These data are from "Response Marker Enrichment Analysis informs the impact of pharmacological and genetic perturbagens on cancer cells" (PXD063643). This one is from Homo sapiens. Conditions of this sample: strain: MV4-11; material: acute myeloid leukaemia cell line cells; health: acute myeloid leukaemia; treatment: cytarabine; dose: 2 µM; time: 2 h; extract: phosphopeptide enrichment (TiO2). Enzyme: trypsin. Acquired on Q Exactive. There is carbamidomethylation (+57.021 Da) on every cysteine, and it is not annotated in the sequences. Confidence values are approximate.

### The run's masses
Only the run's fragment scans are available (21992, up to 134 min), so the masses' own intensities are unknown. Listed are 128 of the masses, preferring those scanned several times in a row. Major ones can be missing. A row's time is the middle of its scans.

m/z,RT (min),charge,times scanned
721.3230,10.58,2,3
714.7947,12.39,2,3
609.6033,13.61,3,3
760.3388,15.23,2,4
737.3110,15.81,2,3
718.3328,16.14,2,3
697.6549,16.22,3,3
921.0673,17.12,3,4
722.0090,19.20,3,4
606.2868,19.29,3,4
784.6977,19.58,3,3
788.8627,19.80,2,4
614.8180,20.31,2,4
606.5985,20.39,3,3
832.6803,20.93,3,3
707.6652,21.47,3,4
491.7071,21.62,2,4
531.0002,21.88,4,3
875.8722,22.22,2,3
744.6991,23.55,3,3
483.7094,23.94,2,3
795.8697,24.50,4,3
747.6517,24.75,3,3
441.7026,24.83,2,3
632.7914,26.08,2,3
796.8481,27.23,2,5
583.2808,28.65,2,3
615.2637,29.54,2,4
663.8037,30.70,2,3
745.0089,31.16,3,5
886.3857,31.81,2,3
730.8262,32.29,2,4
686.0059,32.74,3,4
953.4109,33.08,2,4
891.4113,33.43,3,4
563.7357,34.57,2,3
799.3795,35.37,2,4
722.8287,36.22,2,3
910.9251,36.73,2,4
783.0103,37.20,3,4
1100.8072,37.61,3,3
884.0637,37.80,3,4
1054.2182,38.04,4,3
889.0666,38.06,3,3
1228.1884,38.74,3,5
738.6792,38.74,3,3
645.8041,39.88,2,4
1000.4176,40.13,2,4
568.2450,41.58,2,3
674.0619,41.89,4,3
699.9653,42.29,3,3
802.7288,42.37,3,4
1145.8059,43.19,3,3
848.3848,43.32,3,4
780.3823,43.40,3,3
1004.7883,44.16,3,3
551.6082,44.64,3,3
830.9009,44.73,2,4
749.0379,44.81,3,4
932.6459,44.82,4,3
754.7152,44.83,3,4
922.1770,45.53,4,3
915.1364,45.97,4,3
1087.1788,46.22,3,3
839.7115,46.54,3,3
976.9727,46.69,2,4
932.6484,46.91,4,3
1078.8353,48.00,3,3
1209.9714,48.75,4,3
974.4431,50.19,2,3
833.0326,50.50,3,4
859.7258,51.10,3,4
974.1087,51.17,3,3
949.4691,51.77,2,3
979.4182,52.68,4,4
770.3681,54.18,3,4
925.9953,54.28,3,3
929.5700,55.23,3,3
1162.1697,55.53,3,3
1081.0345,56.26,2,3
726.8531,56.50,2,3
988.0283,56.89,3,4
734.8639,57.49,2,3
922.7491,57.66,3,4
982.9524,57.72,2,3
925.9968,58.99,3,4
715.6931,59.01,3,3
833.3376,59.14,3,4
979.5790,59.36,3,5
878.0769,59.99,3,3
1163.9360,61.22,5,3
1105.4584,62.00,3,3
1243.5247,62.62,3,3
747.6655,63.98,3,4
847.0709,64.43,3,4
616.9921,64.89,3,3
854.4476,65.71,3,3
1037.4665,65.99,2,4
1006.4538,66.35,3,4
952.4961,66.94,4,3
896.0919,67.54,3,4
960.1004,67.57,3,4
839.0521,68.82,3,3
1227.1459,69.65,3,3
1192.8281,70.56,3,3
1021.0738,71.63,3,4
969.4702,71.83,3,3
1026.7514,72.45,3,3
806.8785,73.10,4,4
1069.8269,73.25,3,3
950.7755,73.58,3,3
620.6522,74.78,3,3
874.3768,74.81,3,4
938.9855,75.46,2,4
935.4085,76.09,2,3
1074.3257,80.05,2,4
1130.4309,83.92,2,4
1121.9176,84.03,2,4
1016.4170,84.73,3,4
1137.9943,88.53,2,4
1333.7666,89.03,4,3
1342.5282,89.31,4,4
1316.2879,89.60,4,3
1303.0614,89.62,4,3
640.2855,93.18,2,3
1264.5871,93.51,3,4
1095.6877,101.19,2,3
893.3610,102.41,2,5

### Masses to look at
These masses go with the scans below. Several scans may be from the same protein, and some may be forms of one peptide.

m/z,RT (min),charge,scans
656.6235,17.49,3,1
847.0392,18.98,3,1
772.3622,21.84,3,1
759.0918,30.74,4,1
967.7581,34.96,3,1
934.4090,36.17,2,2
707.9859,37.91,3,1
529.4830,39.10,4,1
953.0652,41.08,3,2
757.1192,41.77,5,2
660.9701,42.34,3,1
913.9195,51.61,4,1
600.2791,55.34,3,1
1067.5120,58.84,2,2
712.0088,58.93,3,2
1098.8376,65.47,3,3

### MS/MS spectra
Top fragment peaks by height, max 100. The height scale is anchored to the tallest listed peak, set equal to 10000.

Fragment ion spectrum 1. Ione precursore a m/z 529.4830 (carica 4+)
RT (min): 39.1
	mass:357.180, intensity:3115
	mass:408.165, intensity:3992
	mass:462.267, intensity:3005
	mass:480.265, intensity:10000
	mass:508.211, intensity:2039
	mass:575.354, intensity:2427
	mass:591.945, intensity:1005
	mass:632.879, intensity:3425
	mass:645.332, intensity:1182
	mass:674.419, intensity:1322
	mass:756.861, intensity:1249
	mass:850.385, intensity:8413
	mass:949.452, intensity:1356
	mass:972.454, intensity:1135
Peak assignments: 408.165 -> b4-H3PO4, 508.211 -> y4, 756.861 -> y13(2+), 850.385 -> y7, 949.452 -> y8
Likeliest peptide: HS(ph)SNPPLESHVGWVMDSR
Match confidence: 0.50
Not ruled out: HSS(ph)NPPLESHVGWVMDSR (confidence 0.35)
Same sequence; the site is what is uncertain.

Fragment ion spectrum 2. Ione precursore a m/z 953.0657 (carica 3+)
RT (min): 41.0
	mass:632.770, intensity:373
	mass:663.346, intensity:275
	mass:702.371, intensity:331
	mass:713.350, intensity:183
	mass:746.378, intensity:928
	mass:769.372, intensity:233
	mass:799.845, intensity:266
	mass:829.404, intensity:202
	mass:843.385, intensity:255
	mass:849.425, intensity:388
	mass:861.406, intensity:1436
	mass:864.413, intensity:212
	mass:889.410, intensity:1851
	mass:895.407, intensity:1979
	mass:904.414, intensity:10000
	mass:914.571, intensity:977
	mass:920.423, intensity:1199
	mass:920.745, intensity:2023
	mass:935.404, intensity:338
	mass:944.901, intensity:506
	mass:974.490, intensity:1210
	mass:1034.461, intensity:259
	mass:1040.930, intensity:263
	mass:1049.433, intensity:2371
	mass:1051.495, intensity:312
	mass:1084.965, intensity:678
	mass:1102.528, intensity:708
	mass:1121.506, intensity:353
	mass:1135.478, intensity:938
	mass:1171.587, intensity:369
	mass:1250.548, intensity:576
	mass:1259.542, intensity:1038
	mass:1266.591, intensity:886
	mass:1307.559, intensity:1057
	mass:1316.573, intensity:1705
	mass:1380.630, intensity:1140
Peak assignments: 663.346 -> b6, 746.378 -> y6, 849.425 -> b7, 861.406 -> y7, 974.490 -> y8, 1034.461 -> b9-NH3, 1266.591 -> y10
Likeliest peptide: KNTFTAWSDEES(ph)DYEIDDRDVNK
Match confidence: 0.80
Not ruled out: KNTFTAWS(ph)DEESDYEIDDRDVNK (confidence 0.10)
Same sequence; the site is what is uncertain.

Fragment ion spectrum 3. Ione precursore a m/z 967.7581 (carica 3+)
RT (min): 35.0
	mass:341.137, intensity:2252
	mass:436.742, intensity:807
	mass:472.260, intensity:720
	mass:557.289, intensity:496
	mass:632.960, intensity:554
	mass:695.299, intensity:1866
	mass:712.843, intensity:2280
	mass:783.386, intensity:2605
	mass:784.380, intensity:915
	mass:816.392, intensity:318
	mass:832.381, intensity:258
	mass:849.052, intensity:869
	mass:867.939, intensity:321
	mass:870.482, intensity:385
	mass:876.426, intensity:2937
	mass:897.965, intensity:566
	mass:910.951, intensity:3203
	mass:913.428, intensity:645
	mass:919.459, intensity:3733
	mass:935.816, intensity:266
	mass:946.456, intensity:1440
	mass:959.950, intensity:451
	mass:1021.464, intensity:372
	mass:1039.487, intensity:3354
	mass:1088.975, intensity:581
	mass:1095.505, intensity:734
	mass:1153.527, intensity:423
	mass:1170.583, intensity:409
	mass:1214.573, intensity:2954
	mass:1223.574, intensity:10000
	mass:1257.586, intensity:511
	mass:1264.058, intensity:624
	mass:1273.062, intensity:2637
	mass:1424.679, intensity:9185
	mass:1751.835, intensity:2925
Peak assignments: nothing assigned
Likeliest peptide: no peptide assigned

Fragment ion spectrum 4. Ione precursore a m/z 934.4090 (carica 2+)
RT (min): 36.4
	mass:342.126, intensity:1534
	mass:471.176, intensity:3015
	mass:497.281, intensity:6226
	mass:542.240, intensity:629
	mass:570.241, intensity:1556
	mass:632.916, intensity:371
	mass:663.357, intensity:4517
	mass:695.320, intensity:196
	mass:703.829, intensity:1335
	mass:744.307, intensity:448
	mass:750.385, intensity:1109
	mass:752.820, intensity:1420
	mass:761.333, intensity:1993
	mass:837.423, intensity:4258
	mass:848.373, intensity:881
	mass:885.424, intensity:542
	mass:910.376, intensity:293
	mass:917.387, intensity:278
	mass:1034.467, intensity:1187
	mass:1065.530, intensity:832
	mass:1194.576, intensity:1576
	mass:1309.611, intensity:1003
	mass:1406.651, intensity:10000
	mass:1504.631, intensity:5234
Peak assignments: 497.281 -> y4, 570.241 -> internal-PDEEV, 663.357 -> y6-H3PO4, 703.829 -> y13-H3PO4(2+), 744.307 -> y6-NH3, 750.385 -> y7-H3PO4, 752.820 -> y13(2+), 761.333 -> y6, 837.423 -> y8-H3PO4, 848.373 -> y7, 885.424 -> precursor-H3PO4(2+), 917.387 -> y8-H2O, 1034.467 -> y9, 1065.530 -> y10-H3PO4, 1194.576 -> y11-H3PO4, 1309.611 -> y12-H3PO4, 1406.651 -> y13-H3PO4, 1504.631 -> y13
Likeliest peptide: SYIPDEEVSSPS(ph)PPQR
Match confidence: 0.99

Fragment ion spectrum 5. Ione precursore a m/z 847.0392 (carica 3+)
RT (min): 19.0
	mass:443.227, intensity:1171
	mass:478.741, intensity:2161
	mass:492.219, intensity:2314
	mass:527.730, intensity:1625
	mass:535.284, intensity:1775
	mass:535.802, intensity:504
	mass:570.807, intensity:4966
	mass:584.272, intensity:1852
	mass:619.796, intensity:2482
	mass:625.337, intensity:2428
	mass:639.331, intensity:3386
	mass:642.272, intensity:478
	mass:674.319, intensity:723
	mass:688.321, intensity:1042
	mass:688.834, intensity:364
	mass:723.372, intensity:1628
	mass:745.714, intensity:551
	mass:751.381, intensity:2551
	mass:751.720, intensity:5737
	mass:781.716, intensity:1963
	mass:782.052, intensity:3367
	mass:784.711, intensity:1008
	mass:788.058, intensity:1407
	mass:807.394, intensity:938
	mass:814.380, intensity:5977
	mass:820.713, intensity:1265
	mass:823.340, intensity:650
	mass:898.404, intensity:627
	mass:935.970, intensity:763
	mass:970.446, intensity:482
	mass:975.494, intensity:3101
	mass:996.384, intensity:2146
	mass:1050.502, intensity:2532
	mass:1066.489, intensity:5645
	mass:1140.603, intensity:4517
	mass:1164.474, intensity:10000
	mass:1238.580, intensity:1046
Peak assignments: 443.227 -> b8-H3PO4(2+), 478.741 -> b9-H3PO4(2+), 492.219 -> b8(2+), 527.730 -> b9(2+), 535.284 -> b10-H3PO4(2+), 570.807 -> b11-H3PO4(2+), 584.272 -> b10(2+), 619.796 -> b11(2+), 639.331 -> b12-H3PO4(2+), 642.272 -> y12-H2O(2+), 688.321 -> b12(2+), 723.372 -> b14-H3PO4(2+), 814.380 -> precursor-H3PO4(3+), 898.404 -> y9-H3PO4, 935.970 -> b19-H3PO4(2+), 996.384 -> y9, 1066.489 -> y11-H3PO4, 1140.603 -> b11-H3PO4, 1164.474 -> y11, 1238.580 -> b11
Likeliest peptide: RHS(ph)ASNLHALAHPAPSPGSCS(ph)PK
Match confidence: 0.30
Not ruled out: RHSAS(ph)NLHALAHPAPSPGSCS(ph)PK (confidence 0.30); RHS(ph)ASNLHALAHPAPS(ph)PGSCSPK (confidence 0.05); RHSAS(ph)NLHALAHPAPS(ph)PGSCSPK (confidence 0.05); anything else (confidence 0.30)
Same sequence; the site is what is uncertain.

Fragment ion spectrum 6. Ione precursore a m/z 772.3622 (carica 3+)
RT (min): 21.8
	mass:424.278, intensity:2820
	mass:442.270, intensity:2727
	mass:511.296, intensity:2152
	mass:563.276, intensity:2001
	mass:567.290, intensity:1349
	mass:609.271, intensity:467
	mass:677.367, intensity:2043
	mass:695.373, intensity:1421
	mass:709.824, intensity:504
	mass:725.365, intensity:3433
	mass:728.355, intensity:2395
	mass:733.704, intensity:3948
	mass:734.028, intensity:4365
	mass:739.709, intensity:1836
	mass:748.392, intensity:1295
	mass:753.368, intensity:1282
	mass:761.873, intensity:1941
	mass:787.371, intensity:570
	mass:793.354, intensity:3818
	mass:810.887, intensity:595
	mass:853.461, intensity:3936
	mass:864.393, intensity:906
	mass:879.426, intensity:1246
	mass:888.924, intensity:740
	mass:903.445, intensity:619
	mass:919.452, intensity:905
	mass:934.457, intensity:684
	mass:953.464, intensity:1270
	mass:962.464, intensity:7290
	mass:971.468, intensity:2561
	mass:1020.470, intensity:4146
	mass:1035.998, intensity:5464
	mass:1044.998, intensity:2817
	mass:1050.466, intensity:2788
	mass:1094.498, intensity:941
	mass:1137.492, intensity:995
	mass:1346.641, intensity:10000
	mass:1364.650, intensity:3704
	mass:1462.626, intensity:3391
Peak assignments: 442.270 -> y4, 511.296 -> y5-H3PO4, 567.290 -> b5, 609.271 -> y5, 695.373 -> y7-H3PO4, 725.365 -> b7, 739.709 -> precursor-H3PO4(3+), 753.368 -> b15-NH3(2+), 761.873 -> b15(2+), 793.354 -> y7, 853.461 -> b8, 864.393 -> y8, 971.468 -> y20-H3PO4(2+), 1020.470 -> y20(2+), 1035.998 -> b21-H3PO4(2+), 1044.998 -> y21-H3PO4(2+), 1050.466 -> y10, 1137.492 -> y11, 1364.650 -> y14-H3PO4, 1462.626 -> y14
Likeliest peptide: KFSGFSAKPNNSGEAPSS(ph)PTPK
Match confidence: 0.90
Not ruled out: KFSGFSAKPNNSGEAPSSPT(ph)PK (confidence 0.05)
Same sequence; the site is what is uncertain.

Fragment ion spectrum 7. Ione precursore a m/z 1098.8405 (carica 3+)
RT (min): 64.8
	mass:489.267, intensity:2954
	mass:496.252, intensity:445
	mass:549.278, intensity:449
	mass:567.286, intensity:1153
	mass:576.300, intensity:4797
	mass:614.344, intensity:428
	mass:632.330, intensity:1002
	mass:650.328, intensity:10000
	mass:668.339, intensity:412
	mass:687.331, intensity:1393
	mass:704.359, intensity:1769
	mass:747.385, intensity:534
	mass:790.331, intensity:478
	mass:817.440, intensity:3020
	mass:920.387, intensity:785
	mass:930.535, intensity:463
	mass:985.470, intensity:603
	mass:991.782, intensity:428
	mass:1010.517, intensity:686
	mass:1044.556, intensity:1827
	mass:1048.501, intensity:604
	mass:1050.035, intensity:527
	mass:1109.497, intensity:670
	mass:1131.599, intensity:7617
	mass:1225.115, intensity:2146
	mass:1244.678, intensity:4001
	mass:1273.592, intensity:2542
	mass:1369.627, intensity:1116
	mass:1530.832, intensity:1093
Peak assignments: 489.267 -> y5, 496.252 -> b5, 549.278 -> b6-H2O, 567.286 -> b6, 576.300 -> y6, 614.344 -> y12-NH3(2+), 650.328 -> b7-H3PO4, 687.331 -> y7-NH3, 704.359 -> y7, 747.385 -> b8-H3PO4, 790.331 -> b16-H3PO4(2+), 817.440 -> y8, 930.535 -> y9, 1044.556 -> y10, 1131.599 -> y11, 1244.678 -> y12, 1273.592 -> y25(2+)
Likeliest peptide: HSVTAAT(ph)PPPS(ph)PTSGESGDLLSNLLQSPSSAK as its M+1 isotope
Match confidence: 0.20
Not ruled out: HSVTAATPPPS(ph)PTS(ph)GESGDLLSNLLQSPSSAK as its M+1 isotope (confidence 0.20); HSVTAATPPPS(ph)PTSGES(ph)GDLLSNLLQSPSSAK as its M+1 isotope (confidence 0.20); HSVTAATPPPS(ph)PT(ph)SGESGDLLSNLLQSPSSAK as its M+1 isotope (confidence 0.10); anything else (confidence 0.30)
Same sequence; the site is what is uncertain.

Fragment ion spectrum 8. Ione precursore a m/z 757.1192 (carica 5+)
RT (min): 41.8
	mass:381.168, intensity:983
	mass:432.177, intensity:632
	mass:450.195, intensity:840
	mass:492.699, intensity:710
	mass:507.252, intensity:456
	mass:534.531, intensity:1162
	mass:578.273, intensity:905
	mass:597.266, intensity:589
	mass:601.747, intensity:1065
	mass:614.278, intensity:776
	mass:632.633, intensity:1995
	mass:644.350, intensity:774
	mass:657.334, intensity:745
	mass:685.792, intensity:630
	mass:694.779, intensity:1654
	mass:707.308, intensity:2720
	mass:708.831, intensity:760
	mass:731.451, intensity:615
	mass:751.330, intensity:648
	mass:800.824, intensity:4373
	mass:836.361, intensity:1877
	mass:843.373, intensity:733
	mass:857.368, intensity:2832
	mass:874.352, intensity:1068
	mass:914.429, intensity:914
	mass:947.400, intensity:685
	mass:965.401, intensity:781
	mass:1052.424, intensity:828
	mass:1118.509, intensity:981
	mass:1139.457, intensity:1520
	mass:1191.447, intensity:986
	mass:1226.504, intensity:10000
Peak assignments: 578.273 -> y4, 707.308 -> y5, 836.361 -> y6, 947.400 -> y24(3+), 965.401 -> y7, 1052.424 -> y8, 1139.457 -> y9, 1226.504 -> y10
Likeliest peptide: QSVTS(ph)FPDADAFHHQVHDDDLLSSSEEECKDR
Match confidence: 0.35
Not ruled out: QS(ph)VTSFPDADAFHHQVHDDDLLSSSEEECKDR (confidence 0.30); QSVT(ph)SFPDADAFHHQVHDDDLLSSSEEECKDR (confidence 0.20); anything else (confidence 0.15)
Same sequence; the site is what is uncertain.

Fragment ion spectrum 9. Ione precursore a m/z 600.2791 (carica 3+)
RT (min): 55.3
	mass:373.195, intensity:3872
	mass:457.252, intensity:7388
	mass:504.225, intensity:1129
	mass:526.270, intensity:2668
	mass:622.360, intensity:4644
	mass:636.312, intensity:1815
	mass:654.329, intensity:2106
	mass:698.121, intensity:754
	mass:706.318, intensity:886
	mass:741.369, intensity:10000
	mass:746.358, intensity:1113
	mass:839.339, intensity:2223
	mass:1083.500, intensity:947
Peak assignments: 373.195 -> b3, 457.252 -> y4, 504.225 -> b4, 526.270 -> y5-H3PO4, 654.329 -> y6-H3PO4, 741.369 -> y7-H3PO4, 746.358 -> b6, 839.339 -> y7
Likeliest peptide: CLVMLETLSQS(ph)PQGR
Match confidence: 0.95

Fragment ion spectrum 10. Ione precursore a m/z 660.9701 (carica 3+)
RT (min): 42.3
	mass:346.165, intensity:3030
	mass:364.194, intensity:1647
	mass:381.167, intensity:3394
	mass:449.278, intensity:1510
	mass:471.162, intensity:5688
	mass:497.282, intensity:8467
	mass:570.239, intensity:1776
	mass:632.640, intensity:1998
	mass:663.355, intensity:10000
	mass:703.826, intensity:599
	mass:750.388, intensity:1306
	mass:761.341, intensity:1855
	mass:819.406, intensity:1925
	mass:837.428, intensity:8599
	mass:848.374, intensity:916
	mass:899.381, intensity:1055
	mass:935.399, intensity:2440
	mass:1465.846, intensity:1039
Against scan 4, this peptide measures about 113.09 Da heavier. Recurring here: that scan's y4, y6 and y7.
Peak assignments: 364.194 -> b3, 381.167 -> y6(2+), 497.282 -> y4, 663.355 -> y6-H3PO4, 703.826 -> y13-H3PO4(2+), 750.388 -> y7-H3PO4, 761.341 -> y6, 837.428 -> y8-H3PO4, 848.374 -> y7, 935.399 -> y8
Likeliest peptide: ISYIPDEEVSSPS(ph)PPQR
Match confidence: 0.90

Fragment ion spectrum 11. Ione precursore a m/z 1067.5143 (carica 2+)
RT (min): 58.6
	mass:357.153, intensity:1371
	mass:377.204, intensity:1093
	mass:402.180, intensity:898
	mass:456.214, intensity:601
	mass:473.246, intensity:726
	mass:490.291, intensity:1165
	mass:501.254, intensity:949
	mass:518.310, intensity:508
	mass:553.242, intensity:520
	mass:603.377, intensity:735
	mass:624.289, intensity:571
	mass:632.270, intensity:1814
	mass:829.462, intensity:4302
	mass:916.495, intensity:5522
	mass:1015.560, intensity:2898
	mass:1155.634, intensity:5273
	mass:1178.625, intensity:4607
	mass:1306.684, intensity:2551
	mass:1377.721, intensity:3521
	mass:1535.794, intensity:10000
Peak assignments: 377.204 -> y3, 402.180 -> b4-H3PO4, 490.291 -> y4, 603.377 -> y5, 829.462 -> y7, 916.495 -> y8, 1015.560 -> y9, 1178.625 -> y10, 1306.684 -> y11, 1377.721 -> y12, 1535.794 -> y14
Likeliest peptide: ANS(ph)FVGTAQYVSPELLTEK
Match confidence: 0.90

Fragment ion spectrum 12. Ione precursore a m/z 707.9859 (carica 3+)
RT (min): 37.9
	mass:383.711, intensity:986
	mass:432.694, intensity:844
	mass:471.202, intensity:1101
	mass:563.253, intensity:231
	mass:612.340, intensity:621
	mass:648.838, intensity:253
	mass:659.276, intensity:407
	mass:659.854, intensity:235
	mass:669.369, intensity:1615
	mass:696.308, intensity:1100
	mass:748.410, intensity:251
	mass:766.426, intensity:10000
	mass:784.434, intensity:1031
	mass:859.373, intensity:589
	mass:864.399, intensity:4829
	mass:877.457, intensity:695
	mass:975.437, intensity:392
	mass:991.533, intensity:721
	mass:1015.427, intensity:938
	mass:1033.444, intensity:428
Peak assignments: 383.711 -> y8-H3PO4(2+), 432.694 -> y8(2+), 471.202 -> b4, 612.340 -> y6-H3PO4, 669.369 -> y7-H3PO4, 696.308 -> b6, 766.426 -> y8-H3PO4, 859.373 -> b7, 864.399 -> y8, 975.437 -> y9-NH3, 991.533 -> y10-H3PO4, 1015.427 -> b9-H2O, 1033.444 -> b9
Likeliest peptide: NPQMPQYSSPQPGSALS(ph)PR
Match confidence: 0.80
Not ruled out: NPQMPQYSSPQPGS(ph)ALSPR (confidence 0.10)
Same sequence; the site is what is uncertain.

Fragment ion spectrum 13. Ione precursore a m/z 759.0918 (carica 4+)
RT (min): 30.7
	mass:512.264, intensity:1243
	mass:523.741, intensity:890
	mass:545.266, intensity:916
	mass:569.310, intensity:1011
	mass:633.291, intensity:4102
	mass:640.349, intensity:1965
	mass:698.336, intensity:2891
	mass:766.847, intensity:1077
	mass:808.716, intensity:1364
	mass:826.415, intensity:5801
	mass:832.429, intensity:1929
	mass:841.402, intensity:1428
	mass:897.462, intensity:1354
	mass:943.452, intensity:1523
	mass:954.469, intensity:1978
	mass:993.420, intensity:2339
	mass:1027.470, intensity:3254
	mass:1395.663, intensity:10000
Peak assignments: 569.310 -> y5, 640.349 -> y6, 698.336 -> y13(2+), 826.415 -> y8, 954.469 -> y9, 1395.663 -> y13
Likeliest peptide: GEDLVGS(ph)LN(deam)GGHANVHPSQEQGEALSGHR
Match confidence: 0.45
Not ruled out: GEDLVGS(ph)LNGGHAN(deam)VHPSQEQGEALSGHR (confidence 0.10); anything else (confidence 0.45)

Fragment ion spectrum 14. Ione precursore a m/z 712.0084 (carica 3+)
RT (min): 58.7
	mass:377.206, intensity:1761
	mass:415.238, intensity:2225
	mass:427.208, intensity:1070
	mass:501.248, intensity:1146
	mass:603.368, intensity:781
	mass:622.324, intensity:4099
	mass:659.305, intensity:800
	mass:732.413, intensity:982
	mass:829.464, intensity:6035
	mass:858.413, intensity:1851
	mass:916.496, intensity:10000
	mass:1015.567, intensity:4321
Same neutral mass as scan 11, in a different charge state and at about the same time. Recurring here: scan 11's y3, y5, y7, y8 and y9.
Peak assignments: 377.206 -> y3, 415.238 -> y7(2+), 501.248 -> b5-H3PO4, 603.368 -> y5, 659.305 -> b7-H3PO4, 732.413 -> y6, 829.464 -> y7, 858.413 -> b9-H3PO4, 916.496 -> y8, 1015.567 -> y9
Likeliest peptide: ANS(ph)FVGTAQYVSPELLTEK
Match confidence: 0.80
Not ruled out: ANSFVGT(ph)AQYVSPELLTEK (confidence 0.20)
Same sequence; the site is what is uncertain.

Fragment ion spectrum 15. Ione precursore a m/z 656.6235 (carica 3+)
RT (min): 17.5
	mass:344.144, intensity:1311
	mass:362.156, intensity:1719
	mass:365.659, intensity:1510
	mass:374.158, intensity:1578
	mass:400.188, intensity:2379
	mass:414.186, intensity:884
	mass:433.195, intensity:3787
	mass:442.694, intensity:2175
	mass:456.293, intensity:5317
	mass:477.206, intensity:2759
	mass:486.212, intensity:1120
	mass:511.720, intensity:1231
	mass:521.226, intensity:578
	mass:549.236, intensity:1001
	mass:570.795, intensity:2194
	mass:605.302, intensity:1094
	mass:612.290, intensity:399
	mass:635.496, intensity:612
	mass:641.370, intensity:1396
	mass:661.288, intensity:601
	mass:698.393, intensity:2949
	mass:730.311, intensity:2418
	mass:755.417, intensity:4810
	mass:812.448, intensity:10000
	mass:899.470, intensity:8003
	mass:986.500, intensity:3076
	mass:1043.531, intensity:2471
Peak assignments: 344.144 -> b3-H2O, 362.156 -> b3, 365.659 -> b7-H3PO4(2+), 414.186 -> b8-H3PO4(2+), 433.195 -> b4, 442.694 -> b9-H3PO4(2+), 456.293 -> y4, 486.212 -> b10-H3PO4(2+), 570.795 -> y13(2+), 605.302 -> y14-H3PO4(2+), 641.370 -> y6, 661.288 -> b6, 698.393 -> y7, 730.311 -> b7-H3PO4, 755.417 -> y8, 812.448 -> y9, 899.470 -> y10, 986.500 -> y11, 1043.531 -> y12
Likeliest peptide: SHHAPMS(ph)PGSSGGGGQPLAR
Match confidence: 0.99

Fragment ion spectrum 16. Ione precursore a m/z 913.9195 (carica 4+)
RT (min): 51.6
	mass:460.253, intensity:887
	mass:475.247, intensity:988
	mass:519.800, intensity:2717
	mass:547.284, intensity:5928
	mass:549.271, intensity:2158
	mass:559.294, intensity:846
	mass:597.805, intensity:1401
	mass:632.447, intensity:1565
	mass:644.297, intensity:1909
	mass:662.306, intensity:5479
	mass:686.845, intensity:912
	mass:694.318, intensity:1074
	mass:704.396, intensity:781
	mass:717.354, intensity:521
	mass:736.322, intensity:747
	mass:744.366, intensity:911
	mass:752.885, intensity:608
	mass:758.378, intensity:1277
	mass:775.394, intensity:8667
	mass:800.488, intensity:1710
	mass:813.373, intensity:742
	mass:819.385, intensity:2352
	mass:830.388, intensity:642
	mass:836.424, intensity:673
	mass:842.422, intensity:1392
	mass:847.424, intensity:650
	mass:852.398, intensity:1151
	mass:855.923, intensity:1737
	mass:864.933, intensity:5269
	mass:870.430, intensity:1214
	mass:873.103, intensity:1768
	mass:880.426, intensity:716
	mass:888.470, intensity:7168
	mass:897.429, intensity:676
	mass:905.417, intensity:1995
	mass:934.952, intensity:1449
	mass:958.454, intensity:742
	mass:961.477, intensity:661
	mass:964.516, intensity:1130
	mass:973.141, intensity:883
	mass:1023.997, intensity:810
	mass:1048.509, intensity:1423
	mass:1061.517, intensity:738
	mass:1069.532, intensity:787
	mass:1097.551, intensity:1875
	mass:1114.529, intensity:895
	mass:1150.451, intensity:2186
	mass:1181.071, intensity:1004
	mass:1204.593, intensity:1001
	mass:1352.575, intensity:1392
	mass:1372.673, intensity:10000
Peak assignments: 460.253 -> y4, 475.247 -> b4, 547.284 -> y5, 644.297 -> y6-H2O, 662.306 -> y6, 758.378 -> y7-NH3, 775.394 -> y7, 888.470 -> y8, 1023.997 -> b20-H3PO4(2+)
Likeliest peptide: LHHSLS(ph)FSGFPSGHHQPPGGLES(ph)PLLLDSPTSR as its M+1 isotope
Match confidence: 0.15
Not ruled out: LHHSLSFS(ph)GFPSGHHQPPGGLES(ph)PLLLDSPTSR as its M+1 isotope (confidence 0.15); LHHSLSFSGFPS(ph)GHHQPPGGLES(ph)PLLLDSPTSR as its M+1 isotope (confidence 0.15); LHHS(ph)LSFSGFPSGHHQPPGGLES(ph)PLLLDSPTSR as its M+1 isotope (confidence 0.05); anything else (confidence 0.50)
Same sequence; the site is what is uncertain.

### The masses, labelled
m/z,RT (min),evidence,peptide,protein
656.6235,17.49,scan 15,SHHAPMS(ph)PGSSGGGGQPLAR,ARID1A
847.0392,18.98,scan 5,RHS(ph)ASNLHALAHPAPSPGSCS(ph)PK (only a guess),"ZFP36L2, if the peptide is right"
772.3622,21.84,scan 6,KFSGFSAKPNNSGEAPSS(ph)PTPK (site uncertain),LIG3
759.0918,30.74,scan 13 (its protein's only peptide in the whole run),GEDLVGS(ph)LN(deam)GGHANVHPSQEQGEALSGHR (only a guess),"UVRAG, if the peptide is right (rests on one peptide)"
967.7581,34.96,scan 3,not assigned,-
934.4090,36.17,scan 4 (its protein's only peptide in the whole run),SYIPDEEVSSPS(ph)PPQR,IGF2BP2 (rests on one peptide)
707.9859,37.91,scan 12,NPQMPQYSSPQPGSALS(ph)PR (site uncertain),ARID1A
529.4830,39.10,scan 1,HS(ph)SNPPLESHVGWVMDSR (site uncertain),LARP1
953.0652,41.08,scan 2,KNTFTAWSDEES(ph)DYEIDDRDVNK (site uncertain),LARP1
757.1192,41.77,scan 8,QSVTS(ph)FPDADAFHHQVHDDDLLSSSEEECKDR (site uncertain),EMD
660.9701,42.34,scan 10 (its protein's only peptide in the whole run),ISYIPDEEVSSPS(ph)PPQR,IGF2BP2 (rests on one peptide)
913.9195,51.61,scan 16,LHHSLS(ph)FSGFPSGHHQPPGGLES(ph)PLLLDSPTSR as its M+1 isotope (only a guess),"ZFP36L2, if the peptide is right"
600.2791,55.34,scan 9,CLVMLETLSQS(ph)PQGR,PCBP1
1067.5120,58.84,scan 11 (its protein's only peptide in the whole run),ANS(ph)FVGTAQYVSPELLTEK,PDPK1 (or a close relative) (rests on one peptide)
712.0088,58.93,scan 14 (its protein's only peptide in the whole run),ANS(ph)FVGTAQYVSPELLTEK (site uncertain),PDPK1 (or a close relative) (rests on one peptide)
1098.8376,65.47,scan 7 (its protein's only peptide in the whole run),HSVTAAT(ph)PPPS(ph)PTSGESGDLLSNLLQSPSSAK as its M+1 isotope (only a guess),"XPO6, if the peptide is right (rests on one peptide)"

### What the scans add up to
- Scans 1 and 2: 2 peptides of La-related protein 1 (LARP1, Q6PKG0). These scans cover residues 620-642 and 822-839 of its 1096 residues.
- Scans 4 and 10: 2 peptides of Insulin-like growth factor 2 mRNA-binding protein 2 (IGF2BP2, Q9Y6M1). These scans cover residues 152-168 of its 599 residues.
- Scans 12 and 15: 2 peptides of AT-rich interactive domain-containing protein 1A (ARID1A, O14497). These scans cover residues 357-376 and 756-774 of its 2285 residues.